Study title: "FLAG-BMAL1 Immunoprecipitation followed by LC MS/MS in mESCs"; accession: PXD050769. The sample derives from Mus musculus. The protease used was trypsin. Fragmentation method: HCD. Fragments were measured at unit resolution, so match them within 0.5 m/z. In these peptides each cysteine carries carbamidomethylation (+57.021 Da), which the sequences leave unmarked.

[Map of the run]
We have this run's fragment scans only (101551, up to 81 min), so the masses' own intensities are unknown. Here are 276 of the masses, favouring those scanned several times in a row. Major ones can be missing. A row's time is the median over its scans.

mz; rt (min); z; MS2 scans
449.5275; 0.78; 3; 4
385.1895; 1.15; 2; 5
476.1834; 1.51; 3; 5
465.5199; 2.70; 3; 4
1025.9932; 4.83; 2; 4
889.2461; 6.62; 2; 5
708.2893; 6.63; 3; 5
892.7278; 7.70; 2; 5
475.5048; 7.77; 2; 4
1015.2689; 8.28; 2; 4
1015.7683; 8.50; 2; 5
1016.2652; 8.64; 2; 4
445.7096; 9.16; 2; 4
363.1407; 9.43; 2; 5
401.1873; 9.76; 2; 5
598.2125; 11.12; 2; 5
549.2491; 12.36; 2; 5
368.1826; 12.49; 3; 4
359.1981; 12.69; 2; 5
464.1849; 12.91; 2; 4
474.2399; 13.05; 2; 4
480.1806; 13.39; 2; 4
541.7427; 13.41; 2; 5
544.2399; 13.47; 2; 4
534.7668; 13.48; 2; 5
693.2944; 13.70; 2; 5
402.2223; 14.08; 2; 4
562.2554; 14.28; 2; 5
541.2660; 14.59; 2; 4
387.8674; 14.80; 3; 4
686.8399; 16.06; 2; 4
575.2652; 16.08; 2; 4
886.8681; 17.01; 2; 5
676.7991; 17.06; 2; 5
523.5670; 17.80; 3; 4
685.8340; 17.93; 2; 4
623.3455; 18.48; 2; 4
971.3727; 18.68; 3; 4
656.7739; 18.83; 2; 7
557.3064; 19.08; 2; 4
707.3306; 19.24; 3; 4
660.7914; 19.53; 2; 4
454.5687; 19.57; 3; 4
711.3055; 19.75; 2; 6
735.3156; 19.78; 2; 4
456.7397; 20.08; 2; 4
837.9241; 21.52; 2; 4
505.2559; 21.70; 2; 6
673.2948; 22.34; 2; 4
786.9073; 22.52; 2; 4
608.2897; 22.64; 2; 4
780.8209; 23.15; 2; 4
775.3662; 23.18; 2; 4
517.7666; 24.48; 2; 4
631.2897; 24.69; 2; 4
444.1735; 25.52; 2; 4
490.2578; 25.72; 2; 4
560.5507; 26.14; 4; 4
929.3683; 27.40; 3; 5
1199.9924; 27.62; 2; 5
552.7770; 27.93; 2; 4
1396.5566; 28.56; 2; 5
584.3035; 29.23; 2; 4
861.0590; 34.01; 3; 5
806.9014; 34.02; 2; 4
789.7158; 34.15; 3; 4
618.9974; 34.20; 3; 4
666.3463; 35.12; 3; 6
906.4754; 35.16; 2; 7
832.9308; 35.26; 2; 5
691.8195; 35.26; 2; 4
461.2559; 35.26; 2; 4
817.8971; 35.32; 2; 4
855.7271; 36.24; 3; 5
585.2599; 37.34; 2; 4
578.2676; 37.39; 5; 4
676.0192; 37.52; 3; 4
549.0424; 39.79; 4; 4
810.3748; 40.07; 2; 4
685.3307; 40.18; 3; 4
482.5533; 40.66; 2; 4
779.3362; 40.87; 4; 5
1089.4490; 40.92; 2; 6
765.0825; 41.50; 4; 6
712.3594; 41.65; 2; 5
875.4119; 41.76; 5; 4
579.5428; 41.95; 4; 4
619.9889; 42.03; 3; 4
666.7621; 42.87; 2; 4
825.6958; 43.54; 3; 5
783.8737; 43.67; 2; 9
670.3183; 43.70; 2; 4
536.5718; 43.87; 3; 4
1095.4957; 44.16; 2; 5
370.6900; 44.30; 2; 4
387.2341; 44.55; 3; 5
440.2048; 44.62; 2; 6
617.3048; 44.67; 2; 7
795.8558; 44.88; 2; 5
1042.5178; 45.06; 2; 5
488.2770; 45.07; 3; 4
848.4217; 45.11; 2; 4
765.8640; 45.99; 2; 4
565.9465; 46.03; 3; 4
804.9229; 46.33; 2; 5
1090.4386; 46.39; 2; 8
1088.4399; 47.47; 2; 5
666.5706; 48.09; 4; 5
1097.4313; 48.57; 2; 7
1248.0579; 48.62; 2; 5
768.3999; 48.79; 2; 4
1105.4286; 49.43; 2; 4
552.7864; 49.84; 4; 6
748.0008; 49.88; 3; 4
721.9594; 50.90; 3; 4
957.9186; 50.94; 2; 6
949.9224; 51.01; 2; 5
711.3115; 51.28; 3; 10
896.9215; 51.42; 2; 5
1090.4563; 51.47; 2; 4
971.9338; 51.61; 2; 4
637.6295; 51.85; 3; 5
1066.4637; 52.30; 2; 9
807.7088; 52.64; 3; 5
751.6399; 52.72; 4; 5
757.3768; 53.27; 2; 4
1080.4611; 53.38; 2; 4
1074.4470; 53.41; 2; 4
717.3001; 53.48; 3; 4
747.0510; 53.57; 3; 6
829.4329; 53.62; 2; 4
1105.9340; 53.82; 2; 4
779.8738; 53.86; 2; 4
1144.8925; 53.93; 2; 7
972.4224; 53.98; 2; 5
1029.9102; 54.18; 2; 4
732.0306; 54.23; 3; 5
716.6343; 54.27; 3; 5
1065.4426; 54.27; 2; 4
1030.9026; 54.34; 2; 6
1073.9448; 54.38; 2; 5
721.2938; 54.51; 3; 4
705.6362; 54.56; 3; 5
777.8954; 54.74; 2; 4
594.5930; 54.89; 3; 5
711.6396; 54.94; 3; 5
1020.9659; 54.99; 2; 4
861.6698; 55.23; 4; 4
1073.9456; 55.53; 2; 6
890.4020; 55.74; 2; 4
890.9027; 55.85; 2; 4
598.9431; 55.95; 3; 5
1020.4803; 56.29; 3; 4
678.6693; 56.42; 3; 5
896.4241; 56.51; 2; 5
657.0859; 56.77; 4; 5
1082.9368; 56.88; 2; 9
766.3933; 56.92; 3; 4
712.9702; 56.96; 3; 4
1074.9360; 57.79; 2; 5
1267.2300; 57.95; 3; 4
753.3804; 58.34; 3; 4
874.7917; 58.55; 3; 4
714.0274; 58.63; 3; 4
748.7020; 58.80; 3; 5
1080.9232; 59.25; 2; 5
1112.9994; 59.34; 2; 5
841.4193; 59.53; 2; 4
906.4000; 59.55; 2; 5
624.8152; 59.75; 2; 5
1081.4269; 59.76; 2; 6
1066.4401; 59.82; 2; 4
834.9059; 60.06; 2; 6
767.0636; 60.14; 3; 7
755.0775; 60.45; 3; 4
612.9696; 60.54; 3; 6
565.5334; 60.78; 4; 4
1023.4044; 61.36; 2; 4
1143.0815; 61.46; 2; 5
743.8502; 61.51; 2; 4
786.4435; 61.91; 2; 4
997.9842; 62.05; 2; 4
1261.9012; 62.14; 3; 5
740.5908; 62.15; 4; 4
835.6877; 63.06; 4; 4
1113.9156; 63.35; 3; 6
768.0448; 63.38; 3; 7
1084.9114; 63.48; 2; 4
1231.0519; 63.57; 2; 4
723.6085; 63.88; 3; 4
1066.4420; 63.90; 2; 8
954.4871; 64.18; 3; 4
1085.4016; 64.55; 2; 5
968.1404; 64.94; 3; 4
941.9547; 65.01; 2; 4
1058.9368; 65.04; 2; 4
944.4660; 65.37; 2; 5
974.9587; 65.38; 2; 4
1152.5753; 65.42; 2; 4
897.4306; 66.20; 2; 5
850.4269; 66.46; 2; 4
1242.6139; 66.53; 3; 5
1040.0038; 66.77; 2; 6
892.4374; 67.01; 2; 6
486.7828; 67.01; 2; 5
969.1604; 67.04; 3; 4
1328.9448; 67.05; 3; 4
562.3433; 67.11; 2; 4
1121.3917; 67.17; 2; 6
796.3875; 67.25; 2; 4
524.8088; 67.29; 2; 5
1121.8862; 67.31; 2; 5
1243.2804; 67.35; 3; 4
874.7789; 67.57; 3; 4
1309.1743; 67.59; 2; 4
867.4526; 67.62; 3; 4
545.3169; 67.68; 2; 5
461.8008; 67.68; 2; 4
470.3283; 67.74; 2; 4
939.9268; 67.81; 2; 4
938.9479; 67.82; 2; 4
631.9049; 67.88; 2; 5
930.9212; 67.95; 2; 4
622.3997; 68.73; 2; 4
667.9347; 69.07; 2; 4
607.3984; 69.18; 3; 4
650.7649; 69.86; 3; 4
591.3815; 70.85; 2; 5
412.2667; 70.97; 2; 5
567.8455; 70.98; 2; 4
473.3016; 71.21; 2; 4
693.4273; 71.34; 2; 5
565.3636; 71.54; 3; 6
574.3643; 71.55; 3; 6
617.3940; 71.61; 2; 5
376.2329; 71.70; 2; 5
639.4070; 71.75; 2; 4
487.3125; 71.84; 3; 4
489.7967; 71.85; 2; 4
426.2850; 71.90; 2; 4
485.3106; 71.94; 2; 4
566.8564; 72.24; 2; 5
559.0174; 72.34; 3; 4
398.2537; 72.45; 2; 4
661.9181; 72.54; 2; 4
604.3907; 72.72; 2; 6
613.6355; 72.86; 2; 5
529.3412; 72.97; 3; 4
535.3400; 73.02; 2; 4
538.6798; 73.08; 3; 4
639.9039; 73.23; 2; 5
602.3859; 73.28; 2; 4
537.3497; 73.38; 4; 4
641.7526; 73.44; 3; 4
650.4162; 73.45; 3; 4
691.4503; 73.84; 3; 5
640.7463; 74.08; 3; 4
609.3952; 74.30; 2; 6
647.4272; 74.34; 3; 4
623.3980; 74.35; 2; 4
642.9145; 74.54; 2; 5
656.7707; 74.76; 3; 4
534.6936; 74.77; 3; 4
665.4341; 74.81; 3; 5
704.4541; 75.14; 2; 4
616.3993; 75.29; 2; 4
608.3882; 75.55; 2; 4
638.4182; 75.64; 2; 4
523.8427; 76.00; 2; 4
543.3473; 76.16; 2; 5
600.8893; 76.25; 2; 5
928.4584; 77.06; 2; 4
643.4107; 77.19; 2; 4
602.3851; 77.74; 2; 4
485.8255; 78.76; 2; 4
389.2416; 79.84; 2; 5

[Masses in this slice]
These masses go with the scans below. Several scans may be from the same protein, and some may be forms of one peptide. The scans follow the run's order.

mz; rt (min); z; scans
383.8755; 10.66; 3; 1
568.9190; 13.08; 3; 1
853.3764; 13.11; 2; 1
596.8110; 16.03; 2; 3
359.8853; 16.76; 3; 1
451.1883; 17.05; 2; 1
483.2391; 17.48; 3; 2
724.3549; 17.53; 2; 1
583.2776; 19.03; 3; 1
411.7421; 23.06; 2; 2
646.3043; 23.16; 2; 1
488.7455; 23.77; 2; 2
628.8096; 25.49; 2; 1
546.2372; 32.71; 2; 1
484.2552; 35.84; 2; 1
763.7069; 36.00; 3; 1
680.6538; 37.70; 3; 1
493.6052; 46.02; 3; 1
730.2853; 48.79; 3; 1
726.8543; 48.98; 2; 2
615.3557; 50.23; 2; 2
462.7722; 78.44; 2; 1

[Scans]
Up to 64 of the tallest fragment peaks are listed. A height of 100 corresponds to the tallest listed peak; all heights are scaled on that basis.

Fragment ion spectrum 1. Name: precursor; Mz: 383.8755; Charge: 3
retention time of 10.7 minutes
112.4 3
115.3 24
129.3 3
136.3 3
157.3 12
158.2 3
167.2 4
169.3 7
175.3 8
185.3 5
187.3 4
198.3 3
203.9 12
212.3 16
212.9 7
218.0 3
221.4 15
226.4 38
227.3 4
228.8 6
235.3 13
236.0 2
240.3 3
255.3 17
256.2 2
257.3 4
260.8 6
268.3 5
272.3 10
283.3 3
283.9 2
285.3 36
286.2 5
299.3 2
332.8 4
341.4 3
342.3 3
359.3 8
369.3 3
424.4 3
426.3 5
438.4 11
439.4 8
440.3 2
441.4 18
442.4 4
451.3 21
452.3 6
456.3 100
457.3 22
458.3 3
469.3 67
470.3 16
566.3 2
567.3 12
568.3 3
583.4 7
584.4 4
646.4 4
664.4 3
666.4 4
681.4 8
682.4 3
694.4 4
Sequences that fit: {"RQPSPQPSPR": "99%"}
Source protein: Serine/arginine repetitive matrix protein 2 (Srrm2, Q8BTI8)
Annotated peaks:
- 456.3: y4+
- 469.3: b4+
- 285.3: b2+
- 457.3: y4+ 13C
- 451.3: b4-H2O+
- 441.4: a4+
- 255.3: y2-NH3+
- 470.3: b4+ 13C
- 235.3: b4++
- 157.3: y1-H2O+
- 438.4: y4-H2O+
- 272.3: y2+
- 681.4: y6+
- 175.3: y1+
- 359.3: y3+
- 268.3: b2-NH3+
- 257.3: a2+
- 694.4: b6+
- 342.3: y3-NH3+
- 682.4: y6+ 13C

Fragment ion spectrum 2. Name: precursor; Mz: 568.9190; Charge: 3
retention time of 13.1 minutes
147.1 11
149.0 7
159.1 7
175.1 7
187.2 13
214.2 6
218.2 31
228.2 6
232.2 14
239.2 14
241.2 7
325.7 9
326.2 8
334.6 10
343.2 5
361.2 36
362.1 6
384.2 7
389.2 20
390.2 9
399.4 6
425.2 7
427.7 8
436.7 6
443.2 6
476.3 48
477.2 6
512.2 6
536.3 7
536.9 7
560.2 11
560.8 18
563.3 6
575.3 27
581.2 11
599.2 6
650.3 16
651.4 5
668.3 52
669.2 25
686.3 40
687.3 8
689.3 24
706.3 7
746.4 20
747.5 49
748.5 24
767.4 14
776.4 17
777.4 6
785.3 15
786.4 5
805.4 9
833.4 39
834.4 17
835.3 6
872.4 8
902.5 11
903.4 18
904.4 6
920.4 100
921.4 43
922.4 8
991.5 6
Sequences that fit: {"HTADSSSVSGSNVDEGR": "99%"}
Source protein: Zinc finger and BTB domain-containing protein 24 (Zbtb24, Q80X44)
Annotated peaks:
- 920.4: y9+
- 668.3: b7-H2O+
- 476.3: y4+
- 921.4: y9+ 13C
- 686.3: b7+
- 833.4: y8+
- 361.2: y3+
- 575.3: y5+
- 669.2: b7-H2O+ 13C
- 689.3: y6+
- 903.4: y9-NH3+
- 834.4: y8+ 13C
- 776.4: y7+
- 785.3: b8+
- 239.2: b2+
- 232.2: y2+
- 767.4: b8-H2O+
- 581.2: b6-H2O+
- 902.5: y9-H2O+
- 872.4: b9+
- 687.3: b7+ 13C
- 384.2: b8-H2O++
- 175.1: y1+
- 425.2: b4+
- 777.4: y7+ 13C
- 362.1: y3+ 13C
- 512.2: b5+
- 904.4: y9-NH3+ 13C
- 436.7: b9++
- 214.2: y2-H2O+
- 599.2: b6+
- 477.2: y4+ 13C
- 343.2: y3-H2O+
- 786.4: b8+ 13C

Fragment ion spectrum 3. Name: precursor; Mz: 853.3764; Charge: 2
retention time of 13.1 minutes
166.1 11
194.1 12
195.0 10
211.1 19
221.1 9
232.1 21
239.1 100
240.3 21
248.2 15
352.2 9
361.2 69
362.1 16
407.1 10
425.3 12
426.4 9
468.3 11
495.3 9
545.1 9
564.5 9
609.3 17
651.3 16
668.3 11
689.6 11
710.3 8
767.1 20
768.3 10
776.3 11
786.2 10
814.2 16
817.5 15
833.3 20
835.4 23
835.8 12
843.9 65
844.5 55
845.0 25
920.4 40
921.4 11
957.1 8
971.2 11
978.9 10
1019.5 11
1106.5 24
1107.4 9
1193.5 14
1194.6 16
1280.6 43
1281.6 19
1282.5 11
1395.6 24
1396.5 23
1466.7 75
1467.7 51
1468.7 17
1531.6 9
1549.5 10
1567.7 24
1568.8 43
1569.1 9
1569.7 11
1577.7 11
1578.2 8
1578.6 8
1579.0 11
Sequences that fit: {"HTADSSSVSGSNVDEGR with an M+1 precursor": "99%"}
Source protein: Zinc finger and BTB domain-containing protein 24 (Zbtb24, Q80X44)
Annotated peaks:
- 239.1: b2+
- 1466.7: y15+
- 361.2: y3+
- 843.9: parent-H2O++
- 1467.7: y15+ 13C
- 1280.6: y13+
- 920.4: y9+
- 1106.5: y11+
- 1567.7: y16+
- 1395.6: y14+
- 1396.5: y14+ 13C
- 232.1: y2+
- 833.3: y8+
- 1281.6: y13+ 13C
- 211.1: a2+
- 362.1: y3+ 13C
- 1193.5: y12+
- 425.3: b4+
- 668.3: b7-H2O+
- 921.4: y9+ 13C
- 1019.5: y10+
- 776.3: y7+
- 407.1: b4-H2O+
- 221.1: b2-H2O+
- 1107.4: y11+ 13C

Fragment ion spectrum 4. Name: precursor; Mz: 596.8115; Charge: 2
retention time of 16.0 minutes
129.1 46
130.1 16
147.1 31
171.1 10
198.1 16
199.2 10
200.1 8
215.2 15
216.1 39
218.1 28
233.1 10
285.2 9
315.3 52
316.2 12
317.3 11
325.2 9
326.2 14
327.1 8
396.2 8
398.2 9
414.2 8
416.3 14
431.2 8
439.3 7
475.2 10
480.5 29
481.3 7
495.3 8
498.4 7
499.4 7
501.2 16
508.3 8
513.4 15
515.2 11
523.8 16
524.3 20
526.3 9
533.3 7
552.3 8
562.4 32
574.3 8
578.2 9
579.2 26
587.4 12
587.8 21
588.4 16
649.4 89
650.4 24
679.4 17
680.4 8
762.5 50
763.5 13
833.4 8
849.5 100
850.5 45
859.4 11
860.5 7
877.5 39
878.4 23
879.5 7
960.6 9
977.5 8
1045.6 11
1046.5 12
Sequences that fit: {"AGSQSLSSGTVAK": "99%"}
Source protein: Serine/arginine repetitive matrix protein 2 (Srrm2, Q8BTI8)
Annotated peaks:
- 849.5: y9+
- 649.4: y7+
- 762.5: y8+
- 129.1: b2+
- 850.5: y9+ 13C
- 216.1: b3+
- 562.4: y6+
- 147.1: y1+
- 218.1: y2+
- 650.4: y7+ 13C
- 587.8: parent-H2O++
- 198.1: b3-H2O+
- 326.2: b4-H2O+
- 763.5: y8+ 13C
- 1046.5: b12+
- 317.3: y3+
- 859.4: b10-NH3+
- 475.2: y5+
- 960.6: y10-NH3+
- 325.2: y7++
- 526.3: b6-H2O+
- 977.5: y10+
- 431.2: b5+
- 414.2: b5-NH3+
- 552.3: y12-H2O++
- 860.5: b10-NH3+ 13C

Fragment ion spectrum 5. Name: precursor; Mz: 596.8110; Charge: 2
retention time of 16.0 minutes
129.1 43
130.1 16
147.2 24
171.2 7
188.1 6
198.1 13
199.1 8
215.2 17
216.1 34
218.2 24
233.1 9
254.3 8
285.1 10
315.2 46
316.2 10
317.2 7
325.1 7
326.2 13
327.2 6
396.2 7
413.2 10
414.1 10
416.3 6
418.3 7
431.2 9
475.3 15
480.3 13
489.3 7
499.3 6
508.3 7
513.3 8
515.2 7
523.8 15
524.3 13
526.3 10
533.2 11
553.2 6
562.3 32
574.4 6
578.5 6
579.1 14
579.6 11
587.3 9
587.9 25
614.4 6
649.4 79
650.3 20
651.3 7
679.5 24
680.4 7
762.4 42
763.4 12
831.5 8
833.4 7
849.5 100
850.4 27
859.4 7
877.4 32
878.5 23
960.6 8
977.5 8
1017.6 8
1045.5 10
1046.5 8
Same precursor as scan 4 and at about the same time. The peaks in common include that scan's y2+, y3+, y5+, y6+, y7+, y8+, y9+ and y10+.
Sequences that fit: {"AGSQSLSSGTVAK": "99%"}
Source protein: Serine/arginine repetitive matrix protein 2 (Srrm2, Q8BTI8)
Annotated peaks:
- 849.5: y9+
- 649.4: y7+
- 129.1: b2+
- 762.4: y8+
- 216.1: b3+
- 562.3: y6+
- 850.4: y9+ 13C
- 587.9: parent-H2O++
- 147.2: y1+
- 218.2: y2+
- 650.3: y7+ 13C
- 475.3: y5+
- 480.3: y10-H2O++
- 326.2: b4-H2O+
- 198.1: b3-H2O+
- 763.4: y8+ 13C
- 414.1: b5-NH3+
- 526.3: b6-H2O+
- 413.2: b5-H2O+
- 431.2: b5+
- 977.5: y10+
- 831.5: y9-H2O+
- 960.6: y10-NH3+
- 489.3: y10++
- 859.4: b10-NH3+
- 317.2: y3+
- 418.3: y4+
- 614.4: b7-NH3+
- 188.1: a3+
- 416.3: y9-H2O++

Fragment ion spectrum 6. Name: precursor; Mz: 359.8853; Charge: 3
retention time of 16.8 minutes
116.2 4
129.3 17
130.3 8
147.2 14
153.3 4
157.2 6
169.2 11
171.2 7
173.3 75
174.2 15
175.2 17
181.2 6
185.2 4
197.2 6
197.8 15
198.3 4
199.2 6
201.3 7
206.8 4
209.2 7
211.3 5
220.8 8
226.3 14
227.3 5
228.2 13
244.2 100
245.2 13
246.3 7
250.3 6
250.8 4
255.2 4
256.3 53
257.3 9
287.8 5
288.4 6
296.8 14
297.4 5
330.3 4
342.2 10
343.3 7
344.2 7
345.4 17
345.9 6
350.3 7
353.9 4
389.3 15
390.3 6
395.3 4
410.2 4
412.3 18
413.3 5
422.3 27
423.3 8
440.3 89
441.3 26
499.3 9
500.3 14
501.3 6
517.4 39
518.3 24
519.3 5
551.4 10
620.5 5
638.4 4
Sequences that fit: {"RVPSPTPVPK": "99%"}
Source protein: Serine/arginine repetitive matrix protein 2 (Srrm2, Q8BTI8)
Annotated peaks:
- 244.2: y2+
- 440.3: y4+ or b4+
- 256.3: b2+
- 422.3: b4-H2O+ or y4-H2O+
- 147.2: y1+
- 226.3: y2-H2O+
- 228.2: a2+

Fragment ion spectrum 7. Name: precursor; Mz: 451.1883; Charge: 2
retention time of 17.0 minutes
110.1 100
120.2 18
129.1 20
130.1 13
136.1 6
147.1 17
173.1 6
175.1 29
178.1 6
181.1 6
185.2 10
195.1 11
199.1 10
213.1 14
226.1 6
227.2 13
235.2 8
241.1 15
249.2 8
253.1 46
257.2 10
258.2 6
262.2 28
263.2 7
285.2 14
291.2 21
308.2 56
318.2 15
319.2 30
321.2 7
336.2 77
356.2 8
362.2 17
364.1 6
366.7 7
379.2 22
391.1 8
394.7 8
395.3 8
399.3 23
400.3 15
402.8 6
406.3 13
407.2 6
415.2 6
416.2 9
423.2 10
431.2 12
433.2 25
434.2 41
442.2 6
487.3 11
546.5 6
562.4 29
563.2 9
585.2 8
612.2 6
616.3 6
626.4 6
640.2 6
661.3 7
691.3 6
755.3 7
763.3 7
Sequences that fit: {"[Gln->pyro-Glu]-QEDFHDK": "99%"}
Source protein: YLP motif-containing protein 1 (Ylpm1, D3YWX2)
Annotated peaks:
- 110.1: H immonium
- 262.2: y2+
- 399.3: y3+
- 129.1: y1-H2O+
- 120.2: F immonium
- 147.1: y1+
- 241.1: b2+
- 213.1: a2+
- 356.2: b3+
- 661.3: y5+
- 755.3: b6+
- 442.2: parent-H2O++
- 612.2: a5+
- 640.2: b5+

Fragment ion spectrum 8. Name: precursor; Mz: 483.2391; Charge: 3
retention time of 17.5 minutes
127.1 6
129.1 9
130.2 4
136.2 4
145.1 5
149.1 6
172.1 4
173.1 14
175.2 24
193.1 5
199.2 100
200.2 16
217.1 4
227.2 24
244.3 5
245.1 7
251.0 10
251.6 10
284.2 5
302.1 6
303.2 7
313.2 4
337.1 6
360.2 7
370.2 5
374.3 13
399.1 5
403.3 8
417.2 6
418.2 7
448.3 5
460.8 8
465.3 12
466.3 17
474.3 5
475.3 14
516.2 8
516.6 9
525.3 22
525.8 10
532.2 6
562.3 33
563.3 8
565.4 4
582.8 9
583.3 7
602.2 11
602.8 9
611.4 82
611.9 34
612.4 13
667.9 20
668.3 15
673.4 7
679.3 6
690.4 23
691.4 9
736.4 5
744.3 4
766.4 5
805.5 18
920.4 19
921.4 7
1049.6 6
Sequences that fit: {"LLGDEDDQSTAKR": "99%"}
Source protein: Zinc finger and BTB domain-containing protein 24 (Zbtb24, Q80X44)
Annotated peaks:
- 199.2: a2+
- 611.4: y11++
- 562.3: y5+
- 227.2: b2+
- 175.2: y1+
- 690.4: y6+
- 525.3: y9++
- 667.9: y12++
- 920.4: y8+
- 805.5: y7+
- 475.3: y4+
- 374.3: y3+
- 582.8: y10++
- 691.4: y6+ 13C
- 403.3: y7++
- 516.2: y9-H2O++
- 563.3: y5+ 13C
- 460.8: y8++
- 673.4: y6-NH3+
- 921.4: y8+ 13C
- 303.2: y2+
- 1049.6: y9+
- 284.2: b3+
- 399.1: b4+
- 313.2: b6-H2O++

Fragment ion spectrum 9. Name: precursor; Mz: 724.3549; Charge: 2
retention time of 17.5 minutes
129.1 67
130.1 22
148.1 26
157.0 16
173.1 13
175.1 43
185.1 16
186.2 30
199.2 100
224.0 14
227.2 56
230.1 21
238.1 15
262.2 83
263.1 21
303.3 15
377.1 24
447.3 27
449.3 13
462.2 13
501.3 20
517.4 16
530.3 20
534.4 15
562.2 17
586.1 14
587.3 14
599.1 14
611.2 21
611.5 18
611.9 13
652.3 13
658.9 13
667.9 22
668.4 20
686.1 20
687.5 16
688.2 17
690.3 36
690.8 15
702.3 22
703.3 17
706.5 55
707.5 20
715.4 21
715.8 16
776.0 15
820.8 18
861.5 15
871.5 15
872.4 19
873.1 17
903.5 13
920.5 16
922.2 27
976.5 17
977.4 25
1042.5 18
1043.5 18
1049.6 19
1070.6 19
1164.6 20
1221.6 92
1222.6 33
The same neutral mass as scan 8, at another charge and at about the same time. Shared peaks include that scan's y1+, y2+, y5+, y6+, y8+, y9+, y11++ and y12++.
Sequences that fit: {"LLGDEDDQSTAKR": "99%"}
Source protein: Zinc finger and BTB domain-containing protein 24 (Zbtb24, Q80X44)
Annotated peaks:
- 199.2: a2+
- 1221.6: y11+
- 227.2: b2+
- 175.1: y1+
- 690.3: y6+
- 1222.6: y11+ 13C
- 667.9: y12++
- 715.4: parent-H2O++
- 1164.6: y10+
- 1049.6: y9+
- 611.5: y11++
- 562.2: y5+
- 920.5: y8+
- 157.0: y1-H2O+
- 303.3: y2+
- 903.5: y8-NH3+

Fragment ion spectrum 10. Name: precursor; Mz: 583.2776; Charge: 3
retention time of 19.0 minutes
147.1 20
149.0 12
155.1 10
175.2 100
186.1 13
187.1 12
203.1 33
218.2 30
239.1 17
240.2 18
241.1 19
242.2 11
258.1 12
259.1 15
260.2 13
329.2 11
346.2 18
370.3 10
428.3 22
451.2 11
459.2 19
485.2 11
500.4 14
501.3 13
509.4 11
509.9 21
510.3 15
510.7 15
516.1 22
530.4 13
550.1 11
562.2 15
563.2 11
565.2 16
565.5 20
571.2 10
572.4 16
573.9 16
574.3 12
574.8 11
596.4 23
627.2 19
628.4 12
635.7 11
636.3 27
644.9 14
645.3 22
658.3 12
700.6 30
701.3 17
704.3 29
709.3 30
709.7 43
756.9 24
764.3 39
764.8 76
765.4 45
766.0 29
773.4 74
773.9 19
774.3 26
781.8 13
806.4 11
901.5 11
Sequences that fit: {"AMQEEEEKDQALQAK": "99%"}
Source protein: Probable splicing factor YJU2B (Yju2b, Q9D516)
Annotated peaks:
- 175.2: a2+
- 773.4: y7+ or y13++
- 709.7: y12++
- 203.1: b2+
- 218.2: y2+
- 516.1: y9++ or y13+++
- 147.1: y1+
- 459.2: y4+
- 346.2: y3+
- 644.9: y11++
- 530.4: y5+
- 658.3: y6+
- 901.5: y8+
- 451.2: y8++
- 329.2: y3-NH3+
- 571.2: b5-H2O+

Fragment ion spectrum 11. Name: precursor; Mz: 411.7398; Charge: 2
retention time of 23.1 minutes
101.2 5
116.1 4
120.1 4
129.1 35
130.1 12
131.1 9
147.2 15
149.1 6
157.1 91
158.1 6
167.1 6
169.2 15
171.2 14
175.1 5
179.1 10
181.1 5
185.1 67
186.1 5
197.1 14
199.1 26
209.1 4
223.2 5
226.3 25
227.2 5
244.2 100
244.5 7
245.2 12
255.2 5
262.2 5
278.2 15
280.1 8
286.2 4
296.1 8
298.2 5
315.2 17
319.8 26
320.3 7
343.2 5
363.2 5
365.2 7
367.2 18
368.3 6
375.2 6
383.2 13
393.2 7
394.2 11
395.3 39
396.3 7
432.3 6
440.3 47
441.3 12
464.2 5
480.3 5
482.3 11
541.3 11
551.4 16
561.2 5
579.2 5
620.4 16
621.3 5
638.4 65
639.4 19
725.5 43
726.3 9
Sequences that fit: {"PSPTPVPK": "99%"}
Source protein: Serine/arginine repetitive matrix protein 2 (Srrm2, Q8BTI8)
Annotated peaks:
- 244.2: y2+
- 157.1: a2+
- 185.1: b2+
- 638.4: y6+
- 440.3: y4+
- 725.5: y7+
- 129.1: y1-H2O+
- 319.8: y6++
- 226.3: y2-H2O+
- 639.4: y6+ 13C
- 551.4: a6+
- 620.4: y6-H2O+
- 147.2: y1+
- 383.2: b4+
- 441.3: y4+ 13C
- 541.3: y5+
- 726.3: y7+ 13C
- 365.2: b4-H2O+
- 167.1: b2-H2O+
- 343.2: y3+
- 480.3: b5+
- 363.2: y7++

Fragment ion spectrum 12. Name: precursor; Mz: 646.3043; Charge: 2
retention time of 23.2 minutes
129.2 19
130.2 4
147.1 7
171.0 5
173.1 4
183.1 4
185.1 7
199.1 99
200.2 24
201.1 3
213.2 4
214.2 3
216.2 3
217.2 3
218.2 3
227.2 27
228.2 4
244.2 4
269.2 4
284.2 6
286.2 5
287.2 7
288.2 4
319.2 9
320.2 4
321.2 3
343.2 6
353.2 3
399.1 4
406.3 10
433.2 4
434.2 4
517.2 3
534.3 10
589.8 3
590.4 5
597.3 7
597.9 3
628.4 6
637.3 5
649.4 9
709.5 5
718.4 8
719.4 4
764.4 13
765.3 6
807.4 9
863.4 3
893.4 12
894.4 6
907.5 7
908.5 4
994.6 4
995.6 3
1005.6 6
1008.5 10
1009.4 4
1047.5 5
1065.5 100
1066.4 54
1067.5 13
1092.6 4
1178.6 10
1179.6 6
Against scan 9, this peptide measures about 156.10 Da lighter. Recurring here: that scan's b2+. Moved by the same mass: scan 9's y2+ to 147.1 (y1+ here), y5+ to 406.3 (y4+ here), y6+ to 534.3 (y5+ here), y8+ to 764.4 (y7+ here), y9+ to 893.4 (y8+ here).
Sequences that fit: {"LLGDEDDQSTAK": "99%"}
Source protein: Zinc finger and BTB domain-containing protein 24 (Zbtb24, Q80X44)
Annotated peaks:
- 1065.5: y10+
- 199.1: a2+
- 1066.4: y10+ 13C
- 227.2: b2+
- 129.2: y1-H2O+
- 764.4: y7+
- 893.4: y8+
- 406.3: y4+
- 534.3: y5+
- 1178.6: y11+
- 1008.5: y9+
- 319.2: y3+
- 649.4: y6+
- 147.1: y1+
- 284.2: b3+
- 1179.6: y11+ 13C
- 894.4: y8+ 13C
- 765.3: y7+ 13C
- 637.3: parent-H2O++
- 1047.5: y10-H2O+
- 1009.4: y9+ 13C
- 399.1: b4+
- 218.2: y2+
- 589.8: y11++

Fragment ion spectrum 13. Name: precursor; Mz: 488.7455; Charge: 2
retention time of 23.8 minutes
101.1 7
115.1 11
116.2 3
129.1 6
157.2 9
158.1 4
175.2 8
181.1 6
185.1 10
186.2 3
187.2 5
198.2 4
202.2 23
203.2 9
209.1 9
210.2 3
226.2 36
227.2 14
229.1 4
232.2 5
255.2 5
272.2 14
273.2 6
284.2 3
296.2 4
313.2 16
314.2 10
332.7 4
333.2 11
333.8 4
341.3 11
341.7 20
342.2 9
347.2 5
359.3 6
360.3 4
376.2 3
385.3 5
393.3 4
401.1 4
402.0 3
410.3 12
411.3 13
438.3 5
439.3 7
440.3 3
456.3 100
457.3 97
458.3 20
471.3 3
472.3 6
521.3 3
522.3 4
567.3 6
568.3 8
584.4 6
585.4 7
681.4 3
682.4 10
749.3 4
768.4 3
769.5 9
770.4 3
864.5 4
Compared with scan 1, the neutral mass is about 173.13 Da lighter. Recurring here: scan 1's y1+, y2+, y3+, y4+ and y6+. Moved by the same mass: scan 1's b4+ to 296.2 (b3+ here), b6+ to 521.3 (b5+ here).
Sequences that fit: {"[Gln->pyro-Glu]-QPSPQPSPR": "99%"}
Source protein: Serine/arginine repetitive matrix protein 2 (Srrm2, Q8BTI8)
Annotated peaks:
- 456.3: y4+
- 272.2: y2+
- 341.3: y3-H2O+ or y6++
- 157.2: y1-H2O+
- 209.1: b2+
- 175.2: y1+
- 439.3: y4-NH3+
- 567.3: y5-NH3+
- 584.4: y5+
- 181.1: a2+
- 359.3: y3+
- 438.3: y4-H2O+
- 255.2: y2-NH3+
- 393.3: b4+
- 296.2: b3+
- 681.4: y6+
- 521.3: b5+
- 376.2: b4-NH3+
- 768.4: y7+
- 440.3: y4-NH3+ 13C

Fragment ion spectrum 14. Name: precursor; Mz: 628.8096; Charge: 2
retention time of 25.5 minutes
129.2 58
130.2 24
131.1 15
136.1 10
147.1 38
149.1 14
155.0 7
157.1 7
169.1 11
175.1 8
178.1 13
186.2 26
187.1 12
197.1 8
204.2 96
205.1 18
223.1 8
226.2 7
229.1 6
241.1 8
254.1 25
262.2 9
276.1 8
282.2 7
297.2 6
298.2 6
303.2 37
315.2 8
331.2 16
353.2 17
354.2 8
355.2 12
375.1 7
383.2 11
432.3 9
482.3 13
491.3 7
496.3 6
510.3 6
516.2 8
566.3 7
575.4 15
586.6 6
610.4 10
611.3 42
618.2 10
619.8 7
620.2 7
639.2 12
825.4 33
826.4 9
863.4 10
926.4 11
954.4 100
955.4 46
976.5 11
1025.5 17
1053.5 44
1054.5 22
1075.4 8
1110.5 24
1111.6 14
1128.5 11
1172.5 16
Sequences that fit: {"[Gln->pyro-Glu]-QLREEGEEVGK": "99%"}
Source protein: Coiled-coil domain-containing protein 12 (Ccdc12, Q8R344)
Annotated peaks:
- 954.4: b8+
- 204.2: y2+
- 129.2: y1-H2O+
- 955.4: b8+ 13C
- 1053.5: b9+
- 611.3: a5+
- 147.1: y1+
- 303.2: y3+
- 825.4: b7+
- 186.2: y2-H2O+
- 1110.5: b10+
- 1054.5: b9+ 13C
- 1025.5: a9+
- 353.2: a3+
- 1111.6: b10+ 13C
- 482.3: a4+
- 639.2: b5+
- 926.4: a8+
- 1128.5: y10-NH3+
- 618.2: y6+
- 432.3: y4+
- 826.4: b7+ 13C
- 197.1: a2+
- 619.8: parent-H2O++
- 510.3: b4+

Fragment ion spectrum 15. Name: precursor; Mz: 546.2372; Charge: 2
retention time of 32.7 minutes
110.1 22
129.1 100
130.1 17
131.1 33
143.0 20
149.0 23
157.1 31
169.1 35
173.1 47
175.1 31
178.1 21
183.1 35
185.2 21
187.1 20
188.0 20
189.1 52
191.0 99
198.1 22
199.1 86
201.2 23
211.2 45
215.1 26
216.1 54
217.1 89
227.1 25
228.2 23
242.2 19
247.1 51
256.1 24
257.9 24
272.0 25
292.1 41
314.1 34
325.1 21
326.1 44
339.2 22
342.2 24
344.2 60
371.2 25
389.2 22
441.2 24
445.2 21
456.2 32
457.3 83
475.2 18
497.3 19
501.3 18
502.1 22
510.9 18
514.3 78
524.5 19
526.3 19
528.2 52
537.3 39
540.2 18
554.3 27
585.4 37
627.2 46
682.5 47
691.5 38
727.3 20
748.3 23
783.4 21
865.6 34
Sequences that fit: {"NTQPIMDTDG": "99%"}
Source protein: Ig gamma-1 chain C region, membrane-bound form (Ighg1, P01869) (or a close relative)
Annotated peaks:
- 191.0: y2+
- 199.1: b2-NH3+
- 344.2: b3+
- 216.1: b2+
- 326.1: b3-H2O+
- 292.1: y3+
- 537.3: parent-H2O++
- 554.3: b5+
- 441.2: b4+
- 748.3: y7+
- 198.1: b2-H2O+
- 389.2: y4-H2O+
- 783.4: b7-NH3+
- 188.0: a2+

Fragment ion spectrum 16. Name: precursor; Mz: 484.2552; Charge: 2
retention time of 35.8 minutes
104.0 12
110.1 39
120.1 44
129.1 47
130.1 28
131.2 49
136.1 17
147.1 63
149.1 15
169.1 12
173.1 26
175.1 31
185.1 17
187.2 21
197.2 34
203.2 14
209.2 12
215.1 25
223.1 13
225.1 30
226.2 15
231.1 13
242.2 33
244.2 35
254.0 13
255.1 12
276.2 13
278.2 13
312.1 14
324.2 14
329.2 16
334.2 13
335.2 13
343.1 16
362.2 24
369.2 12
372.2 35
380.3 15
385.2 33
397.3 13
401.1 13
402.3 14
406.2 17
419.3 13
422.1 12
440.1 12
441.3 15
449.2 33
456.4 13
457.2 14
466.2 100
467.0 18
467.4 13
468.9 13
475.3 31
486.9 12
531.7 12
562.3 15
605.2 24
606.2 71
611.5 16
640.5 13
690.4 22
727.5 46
Sequences that fit: {"[Gln->pyro-Glu]-QLHSLAGMK": "99%"}
Source protein: Zinc finger protein 512 (Znf512, Q69Z99)
Annotated peaks:
- 606.2: y6+
- 147.1: y1+
- 129.1: y1-H2O+
- 110.1: H immonium
- 372.2: y7++
- 197.2: a2+
- 449.2: b4+
- 475.3: parent-H2O++
- 225.1: b2+
- 362.2: b3+
- 690.4: b7+
- 406.2: y4+
- 562.3: b5+
- 334.2: a3+
- 335.2: y3+
- 278.2: y2+
- 104.0: M immonium

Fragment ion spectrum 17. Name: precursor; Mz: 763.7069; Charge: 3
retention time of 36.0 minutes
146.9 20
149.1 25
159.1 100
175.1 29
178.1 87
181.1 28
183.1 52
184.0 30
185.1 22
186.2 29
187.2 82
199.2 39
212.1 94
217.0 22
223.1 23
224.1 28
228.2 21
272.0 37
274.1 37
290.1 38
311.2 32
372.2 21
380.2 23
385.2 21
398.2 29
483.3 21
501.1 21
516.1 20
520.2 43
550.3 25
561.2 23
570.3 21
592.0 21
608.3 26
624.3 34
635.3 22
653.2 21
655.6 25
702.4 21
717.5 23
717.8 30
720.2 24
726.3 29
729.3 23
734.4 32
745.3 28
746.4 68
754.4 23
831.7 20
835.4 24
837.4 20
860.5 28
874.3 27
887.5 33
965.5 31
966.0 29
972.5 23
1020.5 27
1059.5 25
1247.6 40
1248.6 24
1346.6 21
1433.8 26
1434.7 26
Sequences that fit: unidentified

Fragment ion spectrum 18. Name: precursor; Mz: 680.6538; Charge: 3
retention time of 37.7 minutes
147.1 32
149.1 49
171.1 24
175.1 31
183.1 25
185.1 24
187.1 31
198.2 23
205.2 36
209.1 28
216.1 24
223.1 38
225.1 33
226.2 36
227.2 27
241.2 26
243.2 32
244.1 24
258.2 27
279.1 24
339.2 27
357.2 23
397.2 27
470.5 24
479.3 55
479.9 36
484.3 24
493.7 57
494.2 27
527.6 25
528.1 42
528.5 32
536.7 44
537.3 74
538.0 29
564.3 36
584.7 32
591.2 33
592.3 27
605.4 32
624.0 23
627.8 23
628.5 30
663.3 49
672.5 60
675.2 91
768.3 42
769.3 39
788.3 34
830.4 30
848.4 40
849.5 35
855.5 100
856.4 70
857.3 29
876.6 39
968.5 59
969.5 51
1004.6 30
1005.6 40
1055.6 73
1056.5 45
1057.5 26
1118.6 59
Sequences that fit: {"FGDRN[Deamidated]GLSHSLSGFSQSSR": "95%"}
Source protein: NF-kappa-B-activating protein (Nkap, Q9D0F4)
Annotated peaks:
- 855.5: y8+
- 1055.6: y10+
- 856.4: y8+ 13C
- 968.5: y9+
- 1056.5: y10+ 13C
- 536.7: b10++
- 768.3: y7+
- 848.4: b8+
- 564.3: y5+
- 205.2: b2+
- 591.2: b5+
- 528.5: y10++
- 175.1: y1+
- 830.4: b8-H2O+
- 484.3: b9-H2O++ or y14+++
- 627.8: b12-H2O++

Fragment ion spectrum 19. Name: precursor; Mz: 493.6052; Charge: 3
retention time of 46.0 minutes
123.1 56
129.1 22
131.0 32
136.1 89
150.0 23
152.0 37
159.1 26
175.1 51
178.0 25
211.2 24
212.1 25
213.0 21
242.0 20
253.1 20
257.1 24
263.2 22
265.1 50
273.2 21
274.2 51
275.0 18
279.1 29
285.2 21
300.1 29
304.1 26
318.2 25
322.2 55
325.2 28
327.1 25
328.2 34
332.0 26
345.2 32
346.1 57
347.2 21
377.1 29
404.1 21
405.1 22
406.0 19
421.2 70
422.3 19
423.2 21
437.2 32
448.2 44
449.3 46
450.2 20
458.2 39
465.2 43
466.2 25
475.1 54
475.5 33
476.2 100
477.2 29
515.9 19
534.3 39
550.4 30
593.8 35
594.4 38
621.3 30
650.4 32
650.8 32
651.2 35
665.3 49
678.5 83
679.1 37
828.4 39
Sequences that fit: {"KQ[Deamidated]SALLWNATFAK": "35%"}
Source protein: Telomere-associated protein RIF1 (Rif1, Q6PR54), if the peptide is right
Annotated peaks:
- 476.2: y8++
- 322.2: b6++
- 265.1: b5++
- 828.4: b7+
- 651.2: y6+
- 345.2: b3+
- 159.1: W immonium
- 129.1: y1-H2O+

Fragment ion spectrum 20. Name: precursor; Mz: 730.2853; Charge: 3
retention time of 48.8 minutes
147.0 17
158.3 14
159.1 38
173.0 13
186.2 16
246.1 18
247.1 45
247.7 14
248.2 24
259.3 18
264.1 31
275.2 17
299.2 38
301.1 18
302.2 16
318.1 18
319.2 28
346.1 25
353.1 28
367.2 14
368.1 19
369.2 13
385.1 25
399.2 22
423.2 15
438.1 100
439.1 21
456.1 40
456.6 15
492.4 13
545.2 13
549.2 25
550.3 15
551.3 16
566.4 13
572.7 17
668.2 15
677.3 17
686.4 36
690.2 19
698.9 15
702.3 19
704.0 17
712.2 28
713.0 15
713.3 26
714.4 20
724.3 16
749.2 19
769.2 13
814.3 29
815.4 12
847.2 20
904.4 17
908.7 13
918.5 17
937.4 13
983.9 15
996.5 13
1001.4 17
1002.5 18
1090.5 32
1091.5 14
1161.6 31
Sequences that fit: no peptide assigned

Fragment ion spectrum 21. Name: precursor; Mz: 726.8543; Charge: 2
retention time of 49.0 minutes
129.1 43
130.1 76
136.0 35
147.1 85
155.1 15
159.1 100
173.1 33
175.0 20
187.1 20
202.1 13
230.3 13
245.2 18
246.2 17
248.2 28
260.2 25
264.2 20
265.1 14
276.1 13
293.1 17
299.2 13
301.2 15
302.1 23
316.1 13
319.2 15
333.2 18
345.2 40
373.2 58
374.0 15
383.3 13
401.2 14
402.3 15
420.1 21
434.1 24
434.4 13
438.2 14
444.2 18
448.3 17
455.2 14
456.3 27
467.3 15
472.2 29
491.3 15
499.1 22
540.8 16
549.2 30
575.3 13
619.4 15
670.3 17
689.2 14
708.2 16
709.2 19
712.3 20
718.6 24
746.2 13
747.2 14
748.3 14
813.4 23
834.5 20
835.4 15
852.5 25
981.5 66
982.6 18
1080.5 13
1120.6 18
Sequences that fit: {"[Gln->pyro-Glu]-QNFVFKEEDSVK": "99%"}
Source protein: Zinc finger and BTB domain-containing protein 24 (Zbtb24, Q80X44)
Annotated peaks:
- 147.1: y1+
- 130.1: y1-NH3+
- 981.5: y8+
- 373.2: b3+
- 129.1: y1-H2O+
- 345.2: a3+
- 472.2: b4+
- 834.5: y7+
- 444.2: a4+
- 982.6: y8+ 13C
- 333.2: y3+
- 1120.6: b9+
- 448.3: y4+
- 246.2: y2+
- 540.8: y9++
- 619.4: b5+
- 491.3: y8++
- 455.2: b4-NH3+
- 1080.5: y9+

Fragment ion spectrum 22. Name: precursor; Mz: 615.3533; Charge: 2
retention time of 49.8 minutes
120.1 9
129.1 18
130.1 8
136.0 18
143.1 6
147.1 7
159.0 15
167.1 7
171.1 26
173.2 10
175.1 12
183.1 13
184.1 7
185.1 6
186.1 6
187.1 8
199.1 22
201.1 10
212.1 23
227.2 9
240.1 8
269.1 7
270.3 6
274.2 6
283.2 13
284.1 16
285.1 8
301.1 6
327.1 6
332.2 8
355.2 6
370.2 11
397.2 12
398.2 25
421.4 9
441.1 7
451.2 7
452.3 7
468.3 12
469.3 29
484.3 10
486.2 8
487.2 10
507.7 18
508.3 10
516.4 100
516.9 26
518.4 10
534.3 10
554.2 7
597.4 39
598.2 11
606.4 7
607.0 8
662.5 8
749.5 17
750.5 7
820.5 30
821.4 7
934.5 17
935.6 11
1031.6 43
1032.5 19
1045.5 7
Sequences that fit: {"VVPNASQLFVR": "99%"}
Source protein: SH3KBP1-binding protein 1 (Shkbp1, Q6P7W2)
Annotated peaks:
- 516.4: y4-H2O+ or y9++
- 1031.6: y9+
- 820.5: y7+
- 171.1: a2+
- 199.1: b2+
- 1032.5: y9+ 13C
- 749.5: y6+
- 934.5: y8+
- 175.1: y1+
- 935.6: y8+ 13C
- 534.3: y4+
- 421.4: y3+
- 120.1: F immonium
- 662.5: y5+
- 606.4: parent-H2O++
- 821.4: y7+ 13C
- 750.5: y6+ 13C
- 274.2: y2+

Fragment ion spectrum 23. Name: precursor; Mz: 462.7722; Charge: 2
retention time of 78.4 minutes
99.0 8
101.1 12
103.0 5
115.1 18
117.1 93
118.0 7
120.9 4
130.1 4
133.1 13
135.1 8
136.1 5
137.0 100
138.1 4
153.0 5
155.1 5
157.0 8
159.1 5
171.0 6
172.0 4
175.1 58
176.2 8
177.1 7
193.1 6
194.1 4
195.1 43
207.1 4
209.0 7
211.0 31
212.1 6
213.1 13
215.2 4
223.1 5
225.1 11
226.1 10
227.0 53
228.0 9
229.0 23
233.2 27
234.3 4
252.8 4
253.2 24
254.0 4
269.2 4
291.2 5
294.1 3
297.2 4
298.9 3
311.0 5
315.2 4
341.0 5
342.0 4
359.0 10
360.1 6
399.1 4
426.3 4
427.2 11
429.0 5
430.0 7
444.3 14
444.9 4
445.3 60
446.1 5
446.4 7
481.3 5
Sequences that fit: not identified

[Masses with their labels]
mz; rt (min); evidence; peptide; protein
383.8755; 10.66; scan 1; RQPSPQPSPR; Srrm2
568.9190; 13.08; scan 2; HTADSSSVSGSNVDEGR; Zbtb24
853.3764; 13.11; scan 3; HTADSSSVSGSNVDEGR with an M+1 precursor; Zbtb24
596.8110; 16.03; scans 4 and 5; AGSQSLSSGTVAK; Srrm2
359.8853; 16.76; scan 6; RVPSPTPVPK; Srrm2
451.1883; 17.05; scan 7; [Gln->pyro-Glu]-QEDFHDK; Ylpm1
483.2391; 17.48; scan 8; LLGDEDDQSTAKR; Zbtb24
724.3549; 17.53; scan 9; LLGDEDDQSTAKR; Zbtb24
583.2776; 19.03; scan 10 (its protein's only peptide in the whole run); AMQEEEEKDQALQAK; Yju2b (rests on one peptide)
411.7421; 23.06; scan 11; PSPTPVPK; Srrm2
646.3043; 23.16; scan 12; LLGDEDDQSTAK; Zbtb24
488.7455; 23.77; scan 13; [Gln->pyro-Glu]-QPSPQPSPR; Srrm2
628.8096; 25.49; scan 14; [Gln->pyro-Glu]-QLREEGEEVGK; Ccdc12
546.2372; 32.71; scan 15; NTQPIMDTDG; Ighg1 (or a close relative)
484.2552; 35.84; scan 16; [Gln->pyro-Glu]-QLHSLAGMK; Znf512
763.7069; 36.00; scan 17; unassigned; -
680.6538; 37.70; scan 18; FGDRN[Deamidated]GLSHSLSGFSQSSR; Nkap
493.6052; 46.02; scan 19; KQ[Deamidated]SALLWNATFAK (only a guess); Rif1, if the peptide is right
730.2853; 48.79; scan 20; unassigned; -
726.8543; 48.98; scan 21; [Gln->pyro-Glu]-QNFVFKEEDSVK; Zbtb24
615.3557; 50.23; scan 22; VVPNASQLFVR; Shkbp1
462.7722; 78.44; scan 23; unassigned; -

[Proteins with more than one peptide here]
- Scans 1, 4, 5, 6, 11 and 13: 5 peptides of Serine/arginine repetitive matrix protein 2 (Srrm2, Q8BTI8). These scans cover residues 2424-2436, 2532-2541 and 2653-2662 of its 2703 residues.
- Scans 2, 3, 8, 9, 12 and 21: 4 peptides of Zinc finger and BTB domain-containing protein 24 (Zbtb24, Q80X44). These scans cover residues 196-207, 268-280 and 516-532 of its 710 residues.